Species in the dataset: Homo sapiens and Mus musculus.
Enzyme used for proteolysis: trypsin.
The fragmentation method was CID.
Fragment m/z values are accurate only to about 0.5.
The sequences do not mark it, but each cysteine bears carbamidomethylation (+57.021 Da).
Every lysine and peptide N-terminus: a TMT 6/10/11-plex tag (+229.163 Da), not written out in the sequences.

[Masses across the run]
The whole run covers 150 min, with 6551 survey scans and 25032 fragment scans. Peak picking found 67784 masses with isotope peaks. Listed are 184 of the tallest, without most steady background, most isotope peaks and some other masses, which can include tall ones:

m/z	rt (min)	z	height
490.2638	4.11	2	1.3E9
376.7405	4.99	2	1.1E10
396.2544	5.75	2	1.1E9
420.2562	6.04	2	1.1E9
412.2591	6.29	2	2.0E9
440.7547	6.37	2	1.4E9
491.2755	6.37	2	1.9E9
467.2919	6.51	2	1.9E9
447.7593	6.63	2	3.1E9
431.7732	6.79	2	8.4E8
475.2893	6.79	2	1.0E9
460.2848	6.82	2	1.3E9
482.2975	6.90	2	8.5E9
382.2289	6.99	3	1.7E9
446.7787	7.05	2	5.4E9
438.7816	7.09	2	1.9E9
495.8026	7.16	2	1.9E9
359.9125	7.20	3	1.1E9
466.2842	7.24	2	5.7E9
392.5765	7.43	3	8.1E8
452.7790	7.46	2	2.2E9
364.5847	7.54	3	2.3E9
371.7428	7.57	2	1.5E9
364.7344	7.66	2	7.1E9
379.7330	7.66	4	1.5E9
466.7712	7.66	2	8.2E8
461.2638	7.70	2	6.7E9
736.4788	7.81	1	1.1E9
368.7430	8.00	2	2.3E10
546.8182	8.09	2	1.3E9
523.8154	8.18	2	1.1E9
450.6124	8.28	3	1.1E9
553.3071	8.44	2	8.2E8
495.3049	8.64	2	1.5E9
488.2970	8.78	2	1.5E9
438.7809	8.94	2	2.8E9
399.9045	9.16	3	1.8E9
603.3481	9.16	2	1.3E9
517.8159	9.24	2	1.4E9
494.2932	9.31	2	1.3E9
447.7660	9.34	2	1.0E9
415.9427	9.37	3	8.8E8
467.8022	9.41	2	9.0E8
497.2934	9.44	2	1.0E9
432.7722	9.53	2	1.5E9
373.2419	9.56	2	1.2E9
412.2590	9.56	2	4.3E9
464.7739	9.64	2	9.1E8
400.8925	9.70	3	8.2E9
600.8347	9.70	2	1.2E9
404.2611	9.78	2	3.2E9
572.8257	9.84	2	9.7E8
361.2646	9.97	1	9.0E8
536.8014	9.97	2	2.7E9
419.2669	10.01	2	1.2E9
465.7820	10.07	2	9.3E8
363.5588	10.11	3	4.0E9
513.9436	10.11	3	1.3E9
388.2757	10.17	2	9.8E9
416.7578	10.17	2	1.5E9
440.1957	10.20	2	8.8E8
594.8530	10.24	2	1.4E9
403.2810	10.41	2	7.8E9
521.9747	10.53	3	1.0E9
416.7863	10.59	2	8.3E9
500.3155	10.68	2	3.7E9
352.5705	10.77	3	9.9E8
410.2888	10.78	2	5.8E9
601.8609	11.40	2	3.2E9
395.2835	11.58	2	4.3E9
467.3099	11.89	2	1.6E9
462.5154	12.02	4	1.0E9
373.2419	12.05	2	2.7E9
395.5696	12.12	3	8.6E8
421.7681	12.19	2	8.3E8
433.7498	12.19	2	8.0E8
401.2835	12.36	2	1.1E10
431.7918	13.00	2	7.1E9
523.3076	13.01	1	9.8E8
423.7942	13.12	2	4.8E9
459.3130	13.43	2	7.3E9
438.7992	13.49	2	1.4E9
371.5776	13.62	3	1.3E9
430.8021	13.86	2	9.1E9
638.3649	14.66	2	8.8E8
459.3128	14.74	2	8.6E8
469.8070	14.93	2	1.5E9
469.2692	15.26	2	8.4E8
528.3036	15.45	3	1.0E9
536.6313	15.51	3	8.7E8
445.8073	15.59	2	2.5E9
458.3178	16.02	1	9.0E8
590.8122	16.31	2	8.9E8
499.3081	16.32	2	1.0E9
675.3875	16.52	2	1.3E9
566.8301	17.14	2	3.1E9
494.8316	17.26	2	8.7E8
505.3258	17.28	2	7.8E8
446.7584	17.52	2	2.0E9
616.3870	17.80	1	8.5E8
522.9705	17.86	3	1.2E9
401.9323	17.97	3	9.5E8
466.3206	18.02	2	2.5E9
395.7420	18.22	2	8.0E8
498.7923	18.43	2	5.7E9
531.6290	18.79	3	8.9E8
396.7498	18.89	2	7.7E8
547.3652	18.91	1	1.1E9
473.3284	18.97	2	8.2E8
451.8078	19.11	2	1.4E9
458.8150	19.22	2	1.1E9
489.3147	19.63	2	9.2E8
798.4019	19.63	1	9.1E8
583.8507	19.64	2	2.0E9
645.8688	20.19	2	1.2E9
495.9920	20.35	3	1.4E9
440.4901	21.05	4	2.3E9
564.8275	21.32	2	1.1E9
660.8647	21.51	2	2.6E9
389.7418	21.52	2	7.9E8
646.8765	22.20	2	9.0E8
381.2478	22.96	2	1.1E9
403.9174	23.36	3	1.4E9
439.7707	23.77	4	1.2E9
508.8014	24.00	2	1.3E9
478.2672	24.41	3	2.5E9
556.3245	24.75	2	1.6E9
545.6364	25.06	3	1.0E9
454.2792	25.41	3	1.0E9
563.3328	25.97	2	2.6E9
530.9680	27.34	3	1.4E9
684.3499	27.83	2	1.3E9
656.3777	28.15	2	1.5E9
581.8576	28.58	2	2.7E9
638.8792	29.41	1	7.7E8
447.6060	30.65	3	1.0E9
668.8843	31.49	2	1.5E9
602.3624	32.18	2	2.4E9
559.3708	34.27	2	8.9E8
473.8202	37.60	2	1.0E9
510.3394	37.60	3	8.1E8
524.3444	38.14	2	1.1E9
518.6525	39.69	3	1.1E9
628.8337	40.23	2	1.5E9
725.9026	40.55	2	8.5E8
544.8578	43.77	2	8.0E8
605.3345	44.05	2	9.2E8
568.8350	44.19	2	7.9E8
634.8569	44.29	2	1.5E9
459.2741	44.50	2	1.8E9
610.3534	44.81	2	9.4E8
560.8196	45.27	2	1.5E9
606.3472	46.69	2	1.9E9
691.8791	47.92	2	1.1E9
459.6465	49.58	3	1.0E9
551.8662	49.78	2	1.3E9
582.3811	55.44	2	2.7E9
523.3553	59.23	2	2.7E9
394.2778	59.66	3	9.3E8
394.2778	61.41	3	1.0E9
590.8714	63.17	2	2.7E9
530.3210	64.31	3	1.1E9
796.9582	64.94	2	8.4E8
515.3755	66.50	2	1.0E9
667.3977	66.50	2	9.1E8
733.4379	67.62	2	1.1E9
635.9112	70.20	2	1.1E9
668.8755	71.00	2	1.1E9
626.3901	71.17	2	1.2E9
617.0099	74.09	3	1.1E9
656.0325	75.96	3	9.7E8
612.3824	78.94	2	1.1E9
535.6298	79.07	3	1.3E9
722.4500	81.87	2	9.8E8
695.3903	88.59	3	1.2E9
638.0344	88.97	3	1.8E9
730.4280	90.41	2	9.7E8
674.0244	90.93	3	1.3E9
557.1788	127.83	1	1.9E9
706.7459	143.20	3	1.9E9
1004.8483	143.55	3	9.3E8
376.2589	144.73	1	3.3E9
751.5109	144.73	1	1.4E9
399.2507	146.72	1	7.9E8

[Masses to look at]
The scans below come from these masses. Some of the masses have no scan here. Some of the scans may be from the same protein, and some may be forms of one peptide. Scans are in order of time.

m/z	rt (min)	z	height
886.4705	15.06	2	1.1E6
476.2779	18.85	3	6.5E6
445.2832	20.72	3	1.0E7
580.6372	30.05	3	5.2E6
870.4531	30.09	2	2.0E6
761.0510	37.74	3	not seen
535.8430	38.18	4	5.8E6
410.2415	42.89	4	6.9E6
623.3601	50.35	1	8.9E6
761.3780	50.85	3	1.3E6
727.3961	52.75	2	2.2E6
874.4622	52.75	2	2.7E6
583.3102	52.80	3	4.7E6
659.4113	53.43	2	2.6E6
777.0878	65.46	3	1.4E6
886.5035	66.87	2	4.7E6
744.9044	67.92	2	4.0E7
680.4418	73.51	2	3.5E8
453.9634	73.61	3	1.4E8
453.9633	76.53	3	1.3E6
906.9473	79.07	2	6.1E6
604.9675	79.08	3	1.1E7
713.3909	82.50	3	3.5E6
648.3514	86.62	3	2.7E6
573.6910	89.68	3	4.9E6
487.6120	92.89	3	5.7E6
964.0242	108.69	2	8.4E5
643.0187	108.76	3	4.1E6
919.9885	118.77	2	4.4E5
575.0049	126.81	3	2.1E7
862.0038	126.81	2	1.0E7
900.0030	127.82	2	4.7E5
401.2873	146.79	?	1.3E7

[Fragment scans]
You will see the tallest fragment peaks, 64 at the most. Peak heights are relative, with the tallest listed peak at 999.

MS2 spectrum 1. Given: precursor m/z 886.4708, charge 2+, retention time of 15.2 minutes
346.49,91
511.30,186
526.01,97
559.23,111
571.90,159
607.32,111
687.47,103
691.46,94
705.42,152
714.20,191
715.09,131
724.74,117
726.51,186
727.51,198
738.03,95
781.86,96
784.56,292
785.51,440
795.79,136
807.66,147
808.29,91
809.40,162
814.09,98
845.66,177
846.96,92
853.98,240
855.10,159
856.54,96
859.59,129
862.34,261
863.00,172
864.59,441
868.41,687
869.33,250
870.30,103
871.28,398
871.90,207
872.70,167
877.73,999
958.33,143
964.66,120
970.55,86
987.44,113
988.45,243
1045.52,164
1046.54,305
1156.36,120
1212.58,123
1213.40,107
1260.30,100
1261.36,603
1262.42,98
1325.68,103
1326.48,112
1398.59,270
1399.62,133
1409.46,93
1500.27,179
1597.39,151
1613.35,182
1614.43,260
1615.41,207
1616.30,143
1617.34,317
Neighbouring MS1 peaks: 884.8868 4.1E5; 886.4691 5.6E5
Assignments: 559.23 = y_5, 687.47 = y_7, 784.56 = y_8, 871.28 = y_9, 1045.52 = y_11, 511.30 = b_3, 726.51 = b_5, 987.44 = b_8, 1212.58 = b_11, 1325.68 = b_12, 970.55 = b_8-17, 346.49 = a_2, 785.51 = a_6, 1213.40 = b_11 isotope
Putative peptide: GSHSQSSSPGALTLGR picked at isotope +1
Probability correct: 95%
Source protein: Synapsin-1 (Syn1, O88935)

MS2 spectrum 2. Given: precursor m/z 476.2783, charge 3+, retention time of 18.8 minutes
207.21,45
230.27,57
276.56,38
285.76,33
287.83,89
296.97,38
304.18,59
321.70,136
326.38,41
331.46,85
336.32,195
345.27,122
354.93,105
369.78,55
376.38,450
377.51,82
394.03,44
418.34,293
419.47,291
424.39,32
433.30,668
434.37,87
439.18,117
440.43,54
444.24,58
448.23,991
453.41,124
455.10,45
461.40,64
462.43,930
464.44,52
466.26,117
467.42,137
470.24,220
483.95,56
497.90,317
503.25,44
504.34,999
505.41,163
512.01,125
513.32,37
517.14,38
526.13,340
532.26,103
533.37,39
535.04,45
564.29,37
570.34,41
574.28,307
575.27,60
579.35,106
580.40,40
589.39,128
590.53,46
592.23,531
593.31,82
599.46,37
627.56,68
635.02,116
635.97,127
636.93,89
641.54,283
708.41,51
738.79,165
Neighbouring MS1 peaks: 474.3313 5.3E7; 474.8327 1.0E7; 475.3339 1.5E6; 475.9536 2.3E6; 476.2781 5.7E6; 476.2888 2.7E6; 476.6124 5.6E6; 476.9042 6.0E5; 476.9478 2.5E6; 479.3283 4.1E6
Assignments: 376.38 = y_1, 433.30 = y_2, 504.34 = y_3, 641.54 = y_4, 369.78 = y_5^2, 418.34 = y_6^2, 526.13 = y_8^2, 592.23 = b_3, 497.90 = b_7^2, 336.32 = b_4-18^2, 377.51 = y_1 isotope, 434.37 = y_2 isotope, 593.31 = b_3 isotope
Putative peptide: FQSPPHAGK
Probability correct: 99%
Source protein: Sickle tail protein (Skt, A2AQ25)

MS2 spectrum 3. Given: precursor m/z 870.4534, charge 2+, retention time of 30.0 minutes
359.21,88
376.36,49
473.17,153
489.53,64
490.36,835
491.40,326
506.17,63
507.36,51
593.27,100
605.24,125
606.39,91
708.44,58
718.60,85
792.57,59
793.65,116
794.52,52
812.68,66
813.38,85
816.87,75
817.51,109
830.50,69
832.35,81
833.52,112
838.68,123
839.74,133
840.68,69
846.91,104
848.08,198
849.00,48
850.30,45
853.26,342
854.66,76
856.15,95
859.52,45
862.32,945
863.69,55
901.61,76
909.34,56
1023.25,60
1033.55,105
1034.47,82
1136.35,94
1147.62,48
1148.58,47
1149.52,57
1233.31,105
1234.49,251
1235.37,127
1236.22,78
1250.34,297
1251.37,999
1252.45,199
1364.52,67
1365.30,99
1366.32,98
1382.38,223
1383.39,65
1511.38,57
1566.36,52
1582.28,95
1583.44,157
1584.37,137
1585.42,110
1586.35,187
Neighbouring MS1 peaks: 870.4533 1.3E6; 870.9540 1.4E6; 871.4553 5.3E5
Assignments: 376.36 = y_1, 490.36 = y_2, 605.24 = y_3, 832.35 = y_5, 1033.55 = y_7, 1147.62 = y_8, 1234.49 = y_9, 359.21 = b_1, 506.17 = b_2, 593.27 = b_3, 1250.34 = b_9, 473.17 = y_2-17, 862.32 = precursor-17^2, 491.40 = y_2 isotope, 1034.47 = y_7 isotope, 1235.37 = y_9 isotope
Putative peptide: EFSNSNNLDNK
Probability correct: 99%
Source protein: Zinc finger E-box-binding homeobox 2 (Zeb2, Q9R0G7)

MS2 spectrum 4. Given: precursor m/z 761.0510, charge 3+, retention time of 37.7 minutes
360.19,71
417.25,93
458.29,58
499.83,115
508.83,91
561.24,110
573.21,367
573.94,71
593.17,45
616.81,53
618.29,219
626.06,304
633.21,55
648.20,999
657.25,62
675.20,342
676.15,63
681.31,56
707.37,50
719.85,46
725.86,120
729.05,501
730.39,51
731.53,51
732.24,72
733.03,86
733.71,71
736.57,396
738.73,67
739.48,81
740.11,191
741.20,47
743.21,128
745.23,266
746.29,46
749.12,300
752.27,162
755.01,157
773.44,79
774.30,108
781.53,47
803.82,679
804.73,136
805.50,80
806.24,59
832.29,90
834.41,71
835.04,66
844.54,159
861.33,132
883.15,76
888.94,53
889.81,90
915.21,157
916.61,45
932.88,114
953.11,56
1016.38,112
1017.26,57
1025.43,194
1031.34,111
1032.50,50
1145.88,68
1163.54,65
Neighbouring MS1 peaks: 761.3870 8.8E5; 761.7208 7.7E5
Assignments: 360.19 = y_4, 417.25 = y_5, 561.24 = y_7, 618.29 = y_8, 675.20 = y_9, 774.30 = y_10, 1031.34 = y_12, 633.21 = y_14^2, 773.44 = b_6, 844.54 = b_7, 915.21 = b_8, 1016.38 = b_9, 508.83 = b_9^2, 1163.54 = b_10, 626.06 = b_11^2, 803.82 = b_14^2, 832.29 = b_15^2, 889.81 = b_17^2, 932.88 = b_18^2, 1025.43 = b_21^2, 657.25 = y_9-18, 745.23 = b_13-18^2 or a_6, 861.33 = y_20^2 or b_16^2, 676.15 = y_9 isotope, 1017.26 = b_9 isotope, 1032.50 = y_12 isotope
Putative peptide: QTTAAAAATFSEQVGGGSGGAGR
Probability correct: 99%
Source protein: Synapsin-1 (Syn1, O88935)

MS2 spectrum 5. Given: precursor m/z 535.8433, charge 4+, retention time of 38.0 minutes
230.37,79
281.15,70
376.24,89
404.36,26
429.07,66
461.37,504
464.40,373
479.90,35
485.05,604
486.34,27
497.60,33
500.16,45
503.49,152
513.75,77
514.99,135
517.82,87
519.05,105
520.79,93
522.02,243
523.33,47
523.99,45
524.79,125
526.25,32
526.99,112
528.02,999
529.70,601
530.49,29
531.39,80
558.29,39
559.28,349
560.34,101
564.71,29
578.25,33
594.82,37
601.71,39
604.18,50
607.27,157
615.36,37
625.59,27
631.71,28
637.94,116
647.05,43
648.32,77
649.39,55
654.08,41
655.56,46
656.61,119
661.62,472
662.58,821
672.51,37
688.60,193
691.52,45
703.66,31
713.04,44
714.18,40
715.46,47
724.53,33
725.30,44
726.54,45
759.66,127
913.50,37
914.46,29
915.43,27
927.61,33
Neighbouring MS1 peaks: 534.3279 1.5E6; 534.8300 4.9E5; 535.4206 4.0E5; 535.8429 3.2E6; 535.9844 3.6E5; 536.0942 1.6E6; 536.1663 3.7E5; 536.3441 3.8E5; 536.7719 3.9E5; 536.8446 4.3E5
Assignments: 376.24 = y_1, 927.61 = y_4, 464.40 = y_4^2, 691.52 = y_6^2, 461.37 = y_6^3, 485.05 = y_7^3, 559.28 = b_3, 688.60 = b_4, 759.66 = b_5, 607.27 = b_7^2, 560.34 = b_3 isotope
Putative peptide: TLDEAPKPPKK
Probability correct: 99%
Source protein: Misshapen-like kinase 1 (Mink1, Q9JM52)

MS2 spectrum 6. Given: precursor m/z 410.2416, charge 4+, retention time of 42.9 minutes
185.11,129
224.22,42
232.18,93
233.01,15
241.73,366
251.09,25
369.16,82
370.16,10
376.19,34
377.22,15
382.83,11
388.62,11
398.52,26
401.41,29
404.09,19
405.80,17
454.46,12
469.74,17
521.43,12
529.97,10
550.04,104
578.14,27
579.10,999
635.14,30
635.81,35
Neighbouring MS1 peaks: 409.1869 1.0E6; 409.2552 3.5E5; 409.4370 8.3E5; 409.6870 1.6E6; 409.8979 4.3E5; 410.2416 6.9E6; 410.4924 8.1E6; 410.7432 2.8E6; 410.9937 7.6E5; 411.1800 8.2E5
Assignments: 232.18 = y_2, 369.16 = y_3, 185.11 = y_3^2, 241.73 = y_4^2, 579.10 = b_8^2, 635.81 = b_9^2, 370.16 = y_3 isotope
Putative peptide: IRPQFIGDIHGR
Probability correct: 90%
Source protein: Transcription elongation factor A protein-like 1 (Tceal1, Q921P9)

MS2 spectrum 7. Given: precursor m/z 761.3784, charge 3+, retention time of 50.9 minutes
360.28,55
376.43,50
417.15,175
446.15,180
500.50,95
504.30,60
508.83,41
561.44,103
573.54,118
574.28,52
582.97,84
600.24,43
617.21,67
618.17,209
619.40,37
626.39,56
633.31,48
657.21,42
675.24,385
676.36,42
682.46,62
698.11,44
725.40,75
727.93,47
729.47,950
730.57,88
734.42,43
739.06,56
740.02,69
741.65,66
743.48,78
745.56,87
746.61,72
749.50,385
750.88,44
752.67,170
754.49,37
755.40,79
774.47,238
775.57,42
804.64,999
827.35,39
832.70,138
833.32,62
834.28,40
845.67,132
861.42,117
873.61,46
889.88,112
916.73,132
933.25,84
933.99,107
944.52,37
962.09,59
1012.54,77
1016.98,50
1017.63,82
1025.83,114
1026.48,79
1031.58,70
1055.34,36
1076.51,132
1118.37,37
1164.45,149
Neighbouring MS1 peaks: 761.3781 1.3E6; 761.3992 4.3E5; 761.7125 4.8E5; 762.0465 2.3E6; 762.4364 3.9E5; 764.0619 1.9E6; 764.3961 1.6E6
Against scan 4, this peptide measures about 0.98 Da heavier. The peaks in common include that scan's b_11^2, b_17^2, y_4, y_5, y_8, y_9, y_12 and y_14^2.
Assignments: 360.28 = y_4, 417.15 = y_5, 504.30 = y_6, 618.17 = y_8, 675.24 = y_9, 1031.58 = y_12, 633.31 = y_14^2, 845.67 = b_7, 916.73 = b_8, 1017.63 = b_9, 1164.45 = b_10, 582.97 = b_10^2, 626.39 = b_11^2, 804.64 = b_14^2, 889.88 = b_17^2, 561.44 = b_3 or y_7, 774.47 = y_10 or b_6, 861.42 = y_20^2 or b_16^2, 676.36 = y_9 isotope
Putative peptide: Q(+0.98)TTAAAAATFSEQVGGGSGGAGR
Probability correct: 95%
Source protein: Synapsin-1 (Syn1, O88935)

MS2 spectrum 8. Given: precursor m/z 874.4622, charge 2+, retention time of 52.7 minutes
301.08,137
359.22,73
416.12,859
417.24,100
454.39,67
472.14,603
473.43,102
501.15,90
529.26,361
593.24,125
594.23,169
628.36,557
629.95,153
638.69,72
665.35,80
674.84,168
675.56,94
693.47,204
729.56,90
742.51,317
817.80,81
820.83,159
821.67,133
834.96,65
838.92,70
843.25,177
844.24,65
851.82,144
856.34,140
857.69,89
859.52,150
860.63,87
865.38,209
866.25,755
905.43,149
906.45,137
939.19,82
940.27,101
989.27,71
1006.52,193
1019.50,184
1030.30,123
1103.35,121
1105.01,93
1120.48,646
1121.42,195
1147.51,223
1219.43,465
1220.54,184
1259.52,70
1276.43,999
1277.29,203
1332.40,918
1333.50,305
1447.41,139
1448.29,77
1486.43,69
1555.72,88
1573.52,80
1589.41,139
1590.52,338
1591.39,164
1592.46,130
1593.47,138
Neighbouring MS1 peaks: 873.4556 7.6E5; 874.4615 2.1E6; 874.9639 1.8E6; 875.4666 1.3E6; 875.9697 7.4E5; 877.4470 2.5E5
Assignments: 472.14 = y_4, 843.25 = y_7, 1006.52 = y_8, 1120.48 = y_9, 1219.43 = y_10, 1332.40 = y_11, 1447.41 = y_12, 301.08 = b_1, 416.12 = b_2, 529.26 = b_3, 628.36 = b_4, 742.51 = b_5, 905.43 = b_6, 1019.50 = b_7, 1147.51 = b_8, 1276.43 = b_9, 1573.52 = b_12, 454.39 = y_4-18, 989.27 = y_8-17, 1103.35 = y_9-17, 1259.52 = b_9-17, 1555.72 = b_12-18, 501.15 = a_3, 865.38 = precursor-18^2, 866.25 = precursor-17^2, 417.24 = b_2 isotope, 844.24 = y_7 isotope, 1121.42 = y_9 isotope, 1220.54 = y_10 isotope, 1277.29 = b_9 isotope, 1333.50 = y_11 isotope, 1448.29 = y_12 isotope
Putative peptide: ADIVNYNQEPLSR
Probability correct: 99%
Source protein: Ras-related protein Rab-28 (Rab28, Q99KL7)

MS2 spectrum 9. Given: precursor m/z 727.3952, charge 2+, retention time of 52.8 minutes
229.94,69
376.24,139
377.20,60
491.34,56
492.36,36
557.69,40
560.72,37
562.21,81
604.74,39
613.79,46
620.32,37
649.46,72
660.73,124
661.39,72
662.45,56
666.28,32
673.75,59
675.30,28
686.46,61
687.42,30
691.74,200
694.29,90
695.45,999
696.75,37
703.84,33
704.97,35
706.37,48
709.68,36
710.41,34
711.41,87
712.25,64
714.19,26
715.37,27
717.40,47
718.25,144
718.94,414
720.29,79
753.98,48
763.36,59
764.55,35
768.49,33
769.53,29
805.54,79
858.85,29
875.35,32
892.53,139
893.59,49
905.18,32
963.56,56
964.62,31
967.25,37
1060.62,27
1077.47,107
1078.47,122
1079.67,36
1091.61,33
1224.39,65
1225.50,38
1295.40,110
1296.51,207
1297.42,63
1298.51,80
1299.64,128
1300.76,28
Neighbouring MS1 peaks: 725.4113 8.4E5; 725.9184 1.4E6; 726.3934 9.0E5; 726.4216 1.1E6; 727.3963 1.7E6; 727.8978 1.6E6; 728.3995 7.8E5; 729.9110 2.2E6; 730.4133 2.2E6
Assignments: 376.24 = y_1, 649.46 = y_3, 763.36 = y_4, 963.56 = y_6, 1077.47 = y_7, 491.34 = b_2, 805.54 = b_5, 1078.47 = b_7, 562.21 = b_3 or y_2, 892.53 = y_5 or b_6, 718.25 = precursor-18^2, 764.55 = y_4 isotope, 964.62 = y_6 isotope
Putative peptide: FNAENSWK
Probability correct: 99%
Source protein: Aldehyde oxidase 1 (Aox1, O54754)

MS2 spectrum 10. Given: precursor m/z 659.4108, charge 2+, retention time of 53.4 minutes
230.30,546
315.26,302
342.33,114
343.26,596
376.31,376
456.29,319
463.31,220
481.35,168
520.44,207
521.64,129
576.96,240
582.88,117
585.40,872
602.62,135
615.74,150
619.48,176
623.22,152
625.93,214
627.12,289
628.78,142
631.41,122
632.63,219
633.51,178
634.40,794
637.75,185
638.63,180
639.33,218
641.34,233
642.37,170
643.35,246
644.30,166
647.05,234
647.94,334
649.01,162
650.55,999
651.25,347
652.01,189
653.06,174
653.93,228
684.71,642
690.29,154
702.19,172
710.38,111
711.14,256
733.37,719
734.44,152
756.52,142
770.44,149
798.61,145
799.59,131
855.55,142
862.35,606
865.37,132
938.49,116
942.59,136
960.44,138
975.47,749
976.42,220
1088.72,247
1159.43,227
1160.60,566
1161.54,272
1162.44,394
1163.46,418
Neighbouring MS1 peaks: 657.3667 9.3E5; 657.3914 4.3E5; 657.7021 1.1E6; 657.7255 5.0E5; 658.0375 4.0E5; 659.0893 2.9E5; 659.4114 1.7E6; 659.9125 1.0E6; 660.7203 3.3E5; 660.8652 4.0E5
Assignments: 376.31 = y_1, 463.31 = y_2, 520.44 = y_3, 634.40 = y_4, 733.37 = y_5, 862.35 = y_6, 975.47 = y_7, 343.26 = b_1, 456.29 = b_2, 585.40 = b_3, 798.61 = b_5, 855.55 = b_6, 942.59 = b_7, 315.26 = a_1, 650.55 = precursor-18^2, 651.25 = precursor-17^2, 734.44 = y_5 isotope, 976.42 = y_7 isotope
Putative peptide: LLEVNGSK
Probability correct: 99%
Source protein: Phosphatidylinositol-3,5-bisphosphate 3-phosphatase MTMR6 (Mtmr6, Q8VE11)

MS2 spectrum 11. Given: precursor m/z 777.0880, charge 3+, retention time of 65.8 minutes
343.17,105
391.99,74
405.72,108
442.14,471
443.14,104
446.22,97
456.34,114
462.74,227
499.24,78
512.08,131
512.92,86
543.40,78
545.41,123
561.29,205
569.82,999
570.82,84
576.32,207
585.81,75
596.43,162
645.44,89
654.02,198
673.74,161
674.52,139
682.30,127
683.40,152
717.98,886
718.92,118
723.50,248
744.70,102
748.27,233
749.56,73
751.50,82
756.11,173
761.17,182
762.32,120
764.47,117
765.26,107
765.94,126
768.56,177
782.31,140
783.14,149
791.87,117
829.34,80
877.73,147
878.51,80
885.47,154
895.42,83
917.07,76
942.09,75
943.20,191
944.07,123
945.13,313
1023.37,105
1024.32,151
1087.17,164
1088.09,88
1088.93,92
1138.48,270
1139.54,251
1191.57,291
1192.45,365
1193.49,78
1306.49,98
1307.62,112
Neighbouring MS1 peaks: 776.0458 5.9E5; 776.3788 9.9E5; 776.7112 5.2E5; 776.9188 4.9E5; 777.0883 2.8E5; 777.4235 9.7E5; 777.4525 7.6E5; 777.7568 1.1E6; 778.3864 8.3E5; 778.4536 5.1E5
Assignments: 442.14 = y_4, 343.17 = y_6^2, 782.31 = y_7, 391.99 = y_7^2, 895.42 = y_8, 1191.57 = y_11, 596.43 = y_11^2, 545.41 = b_3, 682.30 = b_4, 405.72 = b_5^2, 462.74 = b_6^2, 1138.48 = b_8, 569.82 = b_8^2, 717.98 = b_11^2, 512.08 = y_9^2 or b_7^2, 654.02 = y_12^2 or b_10^2, 1023.37 = y_9 or b_7, 1306.49 = y_12 or b_10, 443.14 = y_4 isotope
Putative peptide: TLTHQNVDPAQLPQDPIGR
Probability correct: 99%
Source protein: Aldehyde oxidase 1 (Aox1, O54754)

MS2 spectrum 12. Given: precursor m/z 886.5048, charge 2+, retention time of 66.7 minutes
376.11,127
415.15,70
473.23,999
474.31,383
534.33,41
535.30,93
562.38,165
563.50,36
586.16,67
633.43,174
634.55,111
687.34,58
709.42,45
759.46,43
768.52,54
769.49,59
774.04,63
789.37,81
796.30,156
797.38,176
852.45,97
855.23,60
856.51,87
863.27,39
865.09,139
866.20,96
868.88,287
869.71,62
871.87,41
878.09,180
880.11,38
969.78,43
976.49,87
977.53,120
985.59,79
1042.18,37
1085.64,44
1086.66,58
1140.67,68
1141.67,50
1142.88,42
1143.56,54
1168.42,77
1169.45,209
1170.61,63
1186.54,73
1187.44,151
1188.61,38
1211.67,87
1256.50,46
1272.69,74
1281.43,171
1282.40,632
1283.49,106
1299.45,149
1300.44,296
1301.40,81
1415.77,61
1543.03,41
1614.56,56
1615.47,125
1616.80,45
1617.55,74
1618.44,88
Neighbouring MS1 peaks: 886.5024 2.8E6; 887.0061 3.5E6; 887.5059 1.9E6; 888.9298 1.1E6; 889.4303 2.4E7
Assignments: 376.11 = y_1, 473.23 = y_2, 586.16 = y_3, 687.34 = y_4, 976.49 = y_7, 415.15 = b_2, 562.38 = b_3, 633.43 = b_4, 796.30 = b_5, 1085.64 = b_8, 1186.54 = b_9, 1299.45 = b_10, 1168.42 = b_9-18, 1169.45 = b_9-17, 1281.43 = b_10-18, 1282.40 = b_10-17, 534.33 = a_3, 768.52 = a_5, 474.31 = y_2 isotope, 563.50 = b_3 isotope, 1170.61 = b_9-17 isotope, 1283.49 = b_10-17 isotope
Putative peptide: QGFAYSTTTIPK
Probability correct: 99%
Source protein: Sickle tail protein (Skt, A2AQ25)

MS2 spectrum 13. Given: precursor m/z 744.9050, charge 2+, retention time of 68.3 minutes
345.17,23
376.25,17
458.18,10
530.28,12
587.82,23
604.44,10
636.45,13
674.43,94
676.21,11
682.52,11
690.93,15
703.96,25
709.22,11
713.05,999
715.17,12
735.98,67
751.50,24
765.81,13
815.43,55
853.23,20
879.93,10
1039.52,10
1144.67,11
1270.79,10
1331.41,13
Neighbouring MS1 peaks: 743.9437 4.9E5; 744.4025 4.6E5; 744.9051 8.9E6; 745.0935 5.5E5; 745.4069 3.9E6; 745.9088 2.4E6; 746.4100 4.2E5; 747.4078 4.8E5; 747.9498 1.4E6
Assignments: none
Putative peptide: no confident match

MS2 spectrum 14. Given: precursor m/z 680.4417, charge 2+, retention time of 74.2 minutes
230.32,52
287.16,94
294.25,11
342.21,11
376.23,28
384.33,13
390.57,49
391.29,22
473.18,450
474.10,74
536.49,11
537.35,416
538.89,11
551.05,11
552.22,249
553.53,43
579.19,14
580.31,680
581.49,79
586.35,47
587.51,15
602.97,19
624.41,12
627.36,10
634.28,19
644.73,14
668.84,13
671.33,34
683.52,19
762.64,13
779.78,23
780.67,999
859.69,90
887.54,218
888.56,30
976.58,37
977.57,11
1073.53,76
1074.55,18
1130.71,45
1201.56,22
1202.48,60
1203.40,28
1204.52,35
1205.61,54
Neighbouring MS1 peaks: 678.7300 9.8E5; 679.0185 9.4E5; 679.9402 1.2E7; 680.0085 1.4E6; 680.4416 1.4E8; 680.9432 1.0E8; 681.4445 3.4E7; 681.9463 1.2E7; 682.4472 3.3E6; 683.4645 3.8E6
Assignments: 376.23 = y_1, 473.18 = y_2, 586.35 = y_3, 780.67 = y_5, 976.58 = y_7, 1073.53 = y_8, 537.35 = y_8^2, 287.16 = b_1, 580.31 = b_4, 887.54 = b_7, 552.22 = a_4, 671.33 = precursor-18^2, 474.10 = y_2 isotope, 581.49 = b_4 isotope, 587.51 = y_3 isotope, 888.56 = b_7 isotope, 977.57 = y_7 isotope, 1074.55 = y_8 isotope
Putative peptide: GPPVPPLPK
Probability correct: 99%
Source protein: Amphiphysin (Amph, Q7TQF7)

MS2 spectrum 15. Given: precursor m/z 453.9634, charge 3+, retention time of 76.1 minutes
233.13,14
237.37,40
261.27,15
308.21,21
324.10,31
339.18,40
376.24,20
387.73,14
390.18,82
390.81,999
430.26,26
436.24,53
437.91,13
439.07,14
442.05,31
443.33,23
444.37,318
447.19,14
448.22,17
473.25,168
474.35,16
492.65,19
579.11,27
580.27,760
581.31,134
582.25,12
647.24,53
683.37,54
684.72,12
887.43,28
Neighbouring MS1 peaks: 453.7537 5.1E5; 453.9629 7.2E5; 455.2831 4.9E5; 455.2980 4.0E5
The same neutral mass as scan 14, in a different charge state, but 2 min later. Shared peaks include scan 14's b_4, b_7, y_1 and y_2.
Assignments: 376.24 = y_1, 473.25 = y_2, 237.37 = y_2^2, 683.37 = y_4, 390.81 = y_5^2, 580.27 = b_4, 339.18 = b_5^2, 887.43 = b_7, 444.37 = b_7^2, 474.35 = y_2 isotope, 581.31 = b_4 isotope
Putative peptide: GPPVPPLPK
Probability correct: 99%
Source protein: Amphiphysin (Amph, Q7TQF7)

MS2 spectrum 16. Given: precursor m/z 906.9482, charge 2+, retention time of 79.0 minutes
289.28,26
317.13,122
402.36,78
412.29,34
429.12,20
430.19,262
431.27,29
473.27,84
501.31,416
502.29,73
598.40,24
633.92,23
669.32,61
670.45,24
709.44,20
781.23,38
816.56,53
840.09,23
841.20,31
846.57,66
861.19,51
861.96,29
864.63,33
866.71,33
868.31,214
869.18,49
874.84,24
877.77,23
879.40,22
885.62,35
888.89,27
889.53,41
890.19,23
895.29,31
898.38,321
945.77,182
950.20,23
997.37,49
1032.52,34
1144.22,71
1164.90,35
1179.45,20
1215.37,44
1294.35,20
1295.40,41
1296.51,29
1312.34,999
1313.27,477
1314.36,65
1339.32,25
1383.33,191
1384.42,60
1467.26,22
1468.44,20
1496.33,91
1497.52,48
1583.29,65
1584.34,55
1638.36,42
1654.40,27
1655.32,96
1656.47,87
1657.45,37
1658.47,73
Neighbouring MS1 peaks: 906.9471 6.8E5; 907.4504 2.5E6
Assignments: 781.23 = y_6, 868.31 = y_7, 997.37 = y_8, 1215.37 = y_10, 1312.34 = y_11, 1383.33 = y_12, 1496.33 = y_13, 317.13 = b_1, 430.19 = b_2, 501.31 = b_3, 598.40 = b_4, 669.32 = b_5, 816.56 = b_6, 945.77 = b_7, 1032.52 = b_8, 1179.45 = b_9, 1294.35 = y_11-18, 1295.40 = y_11-17, 412.29 = b_2-18, 402.36 = a_2, 473.27 = a_3, 431.27 = b_2 isotope, 502.29 = b_3 isotope, 670.45 = b_5 isotope, 869.18 = y_7 isotope, 1296.51 = y_11-17 isotope, 1313.27 = y_11 isotope, 1384.42 = y_12 isotope, 1497.52 = y_13 isotope
Putative peptide: SLAPAFESFCQGNR
Probability correct: 99%
Source protein: D-glutamate cyclase, mitochondrial (Dglucy, Q8BH86)

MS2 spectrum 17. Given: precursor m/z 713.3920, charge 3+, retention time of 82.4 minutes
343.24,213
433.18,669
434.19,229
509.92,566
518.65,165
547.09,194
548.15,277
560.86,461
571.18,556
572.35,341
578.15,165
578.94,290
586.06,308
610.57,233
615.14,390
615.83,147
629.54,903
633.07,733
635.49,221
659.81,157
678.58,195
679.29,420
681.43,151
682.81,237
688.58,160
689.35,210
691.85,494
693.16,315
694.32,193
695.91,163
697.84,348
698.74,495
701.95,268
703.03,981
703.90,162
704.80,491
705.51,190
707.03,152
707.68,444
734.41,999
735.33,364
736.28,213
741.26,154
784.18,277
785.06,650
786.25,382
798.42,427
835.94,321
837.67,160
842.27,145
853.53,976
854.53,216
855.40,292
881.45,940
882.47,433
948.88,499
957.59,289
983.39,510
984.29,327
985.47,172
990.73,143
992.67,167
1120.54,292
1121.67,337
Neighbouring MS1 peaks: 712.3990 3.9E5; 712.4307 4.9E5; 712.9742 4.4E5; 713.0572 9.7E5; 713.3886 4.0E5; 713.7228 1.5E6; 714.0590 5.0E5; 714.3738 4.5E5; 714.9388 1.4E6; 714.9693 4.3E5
Assignments: 433.18 = y_2, 548.15 = y_3, 734.41 = y_4, 881.45 = y_5, 509.92 = y_6^2, 578.15 = y_7^2, 691.85 = y_9^2, 784.18 = y_11^2, 842.27 = y_12^2, 343.24 = b_1, 571.18 = b_3, 855.40 = b_6, 983.39 = b_7, 1120.54 = b_8, 560.86 = b_8^2, 629.54 = b_9^2, 703.03 = b_10^2, 853.53 = b_12^2, 707.68 = precursor-18^3, 434.19 = y_2 isotope, 735.33 = y_4 isotope, 882.47 = y_5 isotope, 984.29 = b_7 isotope
Putative peptide: LIDANVQHHFWDGK
Probability correct: 99%
Source protein: Scrapie-responsive protein 1 (Scrg1, O88745)

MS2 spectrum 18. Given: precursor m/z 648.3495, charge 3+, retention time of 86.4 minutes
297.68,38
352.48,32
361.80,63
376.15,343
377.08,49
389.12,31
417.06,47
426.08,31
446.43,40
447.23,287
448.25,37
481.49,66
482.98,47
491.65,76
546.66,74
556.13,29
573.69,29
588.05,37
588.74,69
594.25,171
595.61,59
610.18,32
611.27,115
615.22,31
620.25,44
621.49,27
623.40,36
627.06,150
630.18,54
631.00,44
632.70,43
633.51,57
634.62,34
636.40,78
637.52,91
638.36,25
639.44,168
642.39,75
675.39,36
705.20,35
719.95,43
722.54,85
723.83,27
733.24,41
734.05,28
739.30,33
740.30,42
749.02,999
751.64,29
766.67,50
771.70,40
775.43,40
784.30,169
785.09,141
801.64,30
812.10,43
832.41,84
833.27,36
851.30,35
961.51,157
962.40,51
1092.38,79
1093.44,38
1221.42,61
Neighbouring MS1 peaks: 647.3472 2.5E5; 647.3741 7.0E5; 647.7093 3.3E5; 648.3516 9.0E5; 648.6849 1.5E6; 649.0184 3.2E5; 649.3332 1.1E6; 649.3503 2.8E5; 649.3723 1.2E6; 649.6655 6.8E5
Assignments: 376.15 = y_1, 447.23 = y_2, 594.25 = y_3, 851.30 = y_5, 491.65 = y_6^2, 556.13 = y_7^2, 832.41 = b_5, 961.51 = b_6, 611.27 = b_8^2, 675.39 = b_9^2, 749.02 = b_10^2, 784.30 = b_11^2, 377.08 = y_1 isotope, 448.25 = y_2 isotope, 962.40 = b_6 isotope
Putative peptide: LLYNVEMEQM(+15.99)AK
Probability correct: 99%
Source protein: Brefeldin A-inhibited guanine nucleotide-exchange protein 2 (Arfgef2, A2A5R2)

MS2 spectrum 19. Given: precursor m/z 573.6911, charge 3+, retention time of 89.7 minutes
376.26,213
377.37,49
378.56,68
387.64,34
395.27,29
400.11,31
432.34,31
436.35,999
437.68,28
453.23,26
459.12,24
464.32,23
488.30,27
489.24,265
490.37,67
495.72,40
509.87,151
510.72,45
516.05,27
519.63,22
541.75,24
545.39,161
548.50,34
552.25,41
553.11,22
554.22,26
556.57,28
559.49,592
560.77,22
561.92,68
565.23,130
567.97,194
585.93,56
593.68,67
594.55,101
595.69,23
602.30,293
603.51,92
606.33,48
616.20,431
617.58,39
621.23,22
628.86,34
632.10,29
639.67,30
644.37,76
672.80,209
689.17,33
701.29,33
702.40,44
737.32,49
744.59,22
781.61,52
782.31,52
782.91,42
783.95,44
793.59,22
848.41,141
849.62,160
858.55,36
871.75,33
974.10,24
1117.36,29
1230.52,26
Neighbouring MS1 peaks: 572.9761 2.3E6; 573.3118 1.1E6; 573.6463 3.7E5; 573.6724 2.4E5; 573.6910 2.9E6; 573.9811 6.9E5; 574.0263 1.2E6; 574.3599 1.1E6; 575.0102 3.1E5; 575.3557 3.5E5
Assignments: 376.26 = y_1, 489.24 = y_2, 602.30 = y_3, 701.29 = y_4, 848.41 = y_5, 436.35 = b_6^2, 509.87 = b_7^2, 1117.36 = b_8, 559.49 = b_8^2, 1230.52 = b_9, 616.20 = b_9^2, 672.80 = b_10^2, 552.25 = b_3-18, 567.97 = precursor-18^3, 377.37 = y_1 isotope, 490.37 = y_2 isotope
Putative peptide: RAIGEDFVLLK
Probability correct: 99%
Source protein: Misshapen-like kinase 1 (Mink1, Q9JM52)

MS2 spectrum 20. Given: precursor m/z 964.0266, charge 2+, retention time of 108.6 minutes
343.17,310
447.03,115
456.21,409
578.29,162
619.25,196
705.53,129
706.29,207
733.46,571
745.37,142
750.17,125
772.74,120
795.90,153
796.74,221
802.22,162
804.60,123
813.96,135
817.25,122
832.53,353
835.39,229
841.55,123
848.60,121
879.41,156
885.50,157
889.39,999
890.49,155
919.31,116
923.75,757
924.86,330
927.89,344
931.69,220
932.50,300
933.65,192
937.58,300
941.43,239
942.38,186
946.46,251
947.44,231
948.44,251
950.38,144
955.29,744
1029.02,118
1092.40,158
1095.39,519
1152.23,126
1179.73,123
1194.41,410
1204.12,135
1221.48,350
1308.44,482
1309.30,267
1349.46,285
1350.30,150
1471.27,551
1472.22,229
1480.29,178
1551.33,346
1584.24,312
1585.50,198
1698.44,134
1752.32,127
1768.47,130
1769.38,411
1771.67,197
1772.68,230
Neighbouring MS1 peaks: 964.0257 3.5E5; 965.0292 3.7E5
Relative to scan 18, the neutral mass is about 15.99 Da lighter. Recurring here: that scan's b_5 and y_2. Moved by the same mass: scan 18's y_3 to 578.29, y_5 to 835.39.
Assignments: 447.03 = y_2, 578.29 = y_3, 706.29 = y_4, 835.39 = y_5, 1095.39 = y_7, 1194.41 = y_8, 1308.44 = y_9, 1471.27 = y_10, 343.17 = b_1, 456.21 = b_2, 619.25 = b_3, 733.46 = b_4, 832.53 = b_5, 1092.40 = b_7, 1221.48 = b_8, 1349.46 = b_9, 817.25 = y_5-18, 955.29 = precursor-18^2, 1309.30 = y_9 isotope, 1350.30 = b_9 isotope, 1472.22 = y_10 isotope
Putative peptide: LLYNVEMEQMAK
Probability correct: 99%
Source protein: Brefeldin A-inhibited guanine nucleotide-exchange protein 2 (Arfgef2, A2A5R2)

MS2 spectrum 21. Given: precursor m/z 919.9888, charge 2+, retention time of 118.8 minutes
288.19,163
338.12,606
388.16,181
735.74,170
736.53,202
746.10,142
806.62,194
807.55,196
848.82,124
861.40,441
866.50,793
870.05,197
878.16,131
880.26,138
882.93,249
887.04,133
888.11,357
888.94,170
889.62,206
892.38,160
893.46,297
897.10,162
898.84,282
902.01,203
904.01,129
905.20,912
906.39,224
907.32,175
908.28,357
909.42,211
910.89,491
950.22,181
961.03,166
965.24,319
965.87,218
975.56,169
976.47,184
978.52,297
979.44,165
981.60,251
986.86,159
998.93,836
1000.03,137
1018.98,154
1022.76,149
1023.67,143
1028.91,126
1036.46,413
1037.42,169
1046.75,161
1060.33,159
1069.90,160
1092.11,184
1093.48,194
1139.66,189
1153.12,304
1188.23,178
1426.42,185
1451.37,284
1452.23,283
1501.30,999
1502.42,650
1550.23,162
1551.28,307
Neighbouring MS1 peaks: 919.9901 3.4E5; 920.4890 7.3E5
Assignments: 338.12 = y_2, 861.40 = y_7, 1139.66 = y_9, 388.16 = b_2, 978.52 = b_7, 910.89 = precursor-18^2, 979.44 = b_7 isotope
Putative peptide: ASPSQFMPLVVDYR
Probability correct: 90%
Source protein: Polyribonucleotide nucleotidyltransferase 1, mitochondrial (Pnpt1, Q8K1R3)

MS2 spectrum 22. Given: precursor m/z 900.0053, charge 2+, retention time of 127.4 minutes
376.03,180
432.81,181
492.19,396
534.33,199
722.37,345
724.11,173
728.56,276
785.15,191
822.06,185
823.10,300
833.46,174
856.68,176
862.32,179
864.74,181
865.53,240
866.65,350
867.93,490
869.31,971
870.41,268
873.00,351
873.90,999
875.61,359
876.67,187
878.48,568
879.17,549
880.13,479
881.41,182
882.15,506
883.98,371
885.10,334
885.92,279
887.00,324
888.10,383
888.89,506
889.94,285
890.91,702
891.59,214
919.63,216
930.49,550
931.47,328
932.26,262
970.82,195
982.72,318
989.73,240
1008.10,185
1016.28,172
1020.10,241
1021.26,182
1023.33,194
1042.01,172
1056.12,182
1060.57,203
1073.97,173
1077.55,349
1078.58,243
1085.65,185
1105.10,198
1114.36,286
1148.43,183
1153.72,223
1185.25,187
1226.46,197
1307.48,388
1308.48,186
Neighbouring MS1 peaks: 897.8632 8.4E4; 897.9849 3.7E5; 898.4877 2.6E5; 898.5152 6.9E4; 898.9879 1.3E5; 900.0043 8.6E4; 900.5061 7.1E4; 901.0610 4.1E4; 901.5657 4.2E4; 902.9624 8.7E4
Assignments: 534.33 = y_3, 833.46 = y_6, 930.49 = y_7, 1077.55 = y_8, 1307.48 = y_10, 492.19 = b_2, 722.37 = b_4, 869.31 = b_5, 1060.57 = y_8-17, 890.91 = precursor-18^2, 870.41 = b_5 isotope, 931.47 = y_7 isotope, 1078.58 = y_8 isotope, 1308.48 = y_10 isotope
Putative peptide: FDTEFPSVLTGK
Probability correct: 99%
Source protein: Cysteine-rich hydrophobic domain-containing protein 1 (Chic1, Q8CBW7)

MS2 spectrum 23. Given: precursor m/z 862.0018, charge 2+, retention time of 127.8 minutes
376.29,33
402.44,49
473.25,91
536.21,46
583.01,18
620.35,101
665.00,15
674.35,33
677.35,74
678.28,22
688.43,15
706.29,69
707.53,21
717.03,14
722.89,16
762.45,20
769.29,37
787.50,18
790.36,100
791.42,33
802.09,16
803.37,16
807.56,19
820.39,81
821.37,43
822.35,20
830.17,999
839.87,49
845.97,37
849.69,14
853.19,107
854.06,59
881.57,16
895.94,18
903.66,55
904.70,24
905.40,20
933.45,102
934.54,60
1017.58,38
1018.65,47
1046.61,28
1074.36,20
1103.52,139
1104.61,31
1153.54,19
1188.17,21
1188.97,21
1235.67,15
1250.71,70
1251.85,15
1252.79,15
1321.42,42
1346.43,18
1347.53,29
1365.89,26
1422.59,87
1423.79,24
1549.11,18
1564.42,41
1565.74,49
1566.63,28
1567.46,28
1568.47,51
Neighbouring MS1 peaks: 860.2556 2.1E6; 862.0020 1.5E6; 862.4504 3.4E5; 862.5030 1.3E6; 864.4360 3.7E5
Assignments: 376.29 = y_1, 536.21 = y_2, 706.29 = y_4, 820.39 = y_5, 933.45 = y_6, 1103.52 = y_8, 1250.71 = y_9, 1422.59 = y_11, 473.25 = b_3, 620.35 = b_4, 677.35 = b_5, 790.36 = b_6, 903.66 = b_7, 1017.58 = b_8, 1074.36 = b_9, 1347.53 = b_11, 853.19 = precursor-18^2, 678.28 = b_5 isotope, 791.42 = b_6 isotope, 821.37 = y_5 isotope, 904.70 = b_7 isotope, 934.54 = y_6 isotope, 1104.61 = y_8 isotope, 1251.85 = y_9 isotope, 1423.79 = y_11 isotope
Putative peptide: ATAFGILNGLCK
Probability correct: 99%
Source protein: Synaptic vesicle glycoprotein 2B (Sv2b, Q8BG39)

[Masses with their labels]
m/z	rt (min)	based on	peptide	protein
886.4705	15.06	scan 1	GSHSQSSSPGALTLGR picked at isotope +1	Syn1
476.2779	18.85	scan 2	FQSPPHAGK	Skt
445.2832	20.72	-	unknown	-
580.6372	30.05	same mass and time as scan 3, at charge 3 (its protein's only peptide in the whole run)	EFSNSNNLDNK	Zeb2 (rests on one peptide)
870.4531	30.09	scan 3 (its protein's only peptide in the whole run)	EFSNSNNLDNK	Zeb2 (rests on one peptide)
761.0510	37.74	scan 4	QTTAAAAATFSEQVGGGSGGAGR	Syn1
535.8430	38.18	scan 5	TLDEAPKPPKK	Mink1
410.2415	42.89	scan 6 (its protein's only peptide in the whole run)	IRPQFIGDIHGR	Tceal1 (rests on one peptide)
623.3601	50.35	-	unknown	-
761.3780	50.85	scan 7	Q(+0.98)TTAAAAATFSEQVGGGSGGAGR	Syn1
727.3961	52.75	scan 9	FNAENSWK	Aox1
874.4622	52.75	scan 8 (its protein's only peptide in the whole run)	ADIVNYNQEPLSR	Rab28 (rests on one peptide)
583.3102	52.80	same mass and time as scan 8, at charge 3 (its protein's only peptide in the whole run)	ADIVNYNQEPLSR	Rab28 (rests on one peptide)
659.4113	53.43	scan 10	LLEVNGSK	Mtmr6
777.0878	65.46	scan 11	TLTHQNVDPAQLPQDPIGR	Aox1
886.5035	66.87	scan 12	QGFAYSTTTIPK	Skt
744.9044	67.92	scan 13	unknown	-
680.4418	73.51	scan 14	GPPVPPLPK	Amph
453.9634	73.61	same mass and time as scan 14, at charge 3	GPPVPPLPK	Amph
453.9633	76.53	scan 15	GPPVPPLPK	Amph
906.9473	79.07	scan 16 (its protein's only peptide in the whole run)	SLAPAFESFCQGNR	Dglucy (rests on one peptide)
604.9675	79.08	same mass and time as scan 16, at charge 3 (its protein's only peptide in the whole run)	SLAPAFESFCQGNR	Dglucy (rests on one peptide)
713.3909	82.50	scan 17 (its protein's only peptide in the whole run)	LIDANVQHHFWDGK	Scrg1 (rests on one peptide)
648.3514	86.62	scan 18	LLYNVEMEQM(+15.99)AK	Arfgef2
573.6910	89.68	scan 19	RAIGEDFVLLK	Mink1
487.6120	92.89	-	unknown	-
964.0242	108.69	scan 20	LLYNVEMEQMAK	Arfgef2
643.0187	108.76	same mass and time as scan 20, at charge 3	LLYNVEMEQMAK	Arfgef2
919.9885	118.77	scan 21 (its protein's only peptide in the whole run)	ASPSQFMPLVVDYR	Pnpt1 (rests on one peptide)
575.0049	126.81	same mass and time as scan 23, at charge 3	ATAFGILNGLCK	Sv2b
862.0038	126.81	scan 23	ATAFGILNGLCK	Sv2b
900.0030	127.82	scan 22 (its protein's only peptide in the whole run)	FDTEFPSVLTGK	Chic1 (rests on one peptide)
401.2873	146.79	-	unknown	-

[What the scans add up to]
- Scans 1, 4 and 7: 2 peptides of Synapsin-1 (Syn1, O88935). These scans cover residues 86-108 and 431-446 of its 706 residues.
- Scans 2 and 12: 2 peptides of Sickle tail protein (Skt, A2AQ25). These scans cover residues 544-555 and 1866-1874 of its 1946 residues.
- Scans 5 and 19: 2 peptides of Misshapen-like kinase 1 (Mink1, Q9JM52). These scans cover residues 772-782 and 785-795 of its 1308 residues.
- Scans 9 and 11: 2 peptides of Aldehyde oxidase 1 (Aox1, O54754). These scans cover residues 563-581 and 991-998 of its 1333 residues.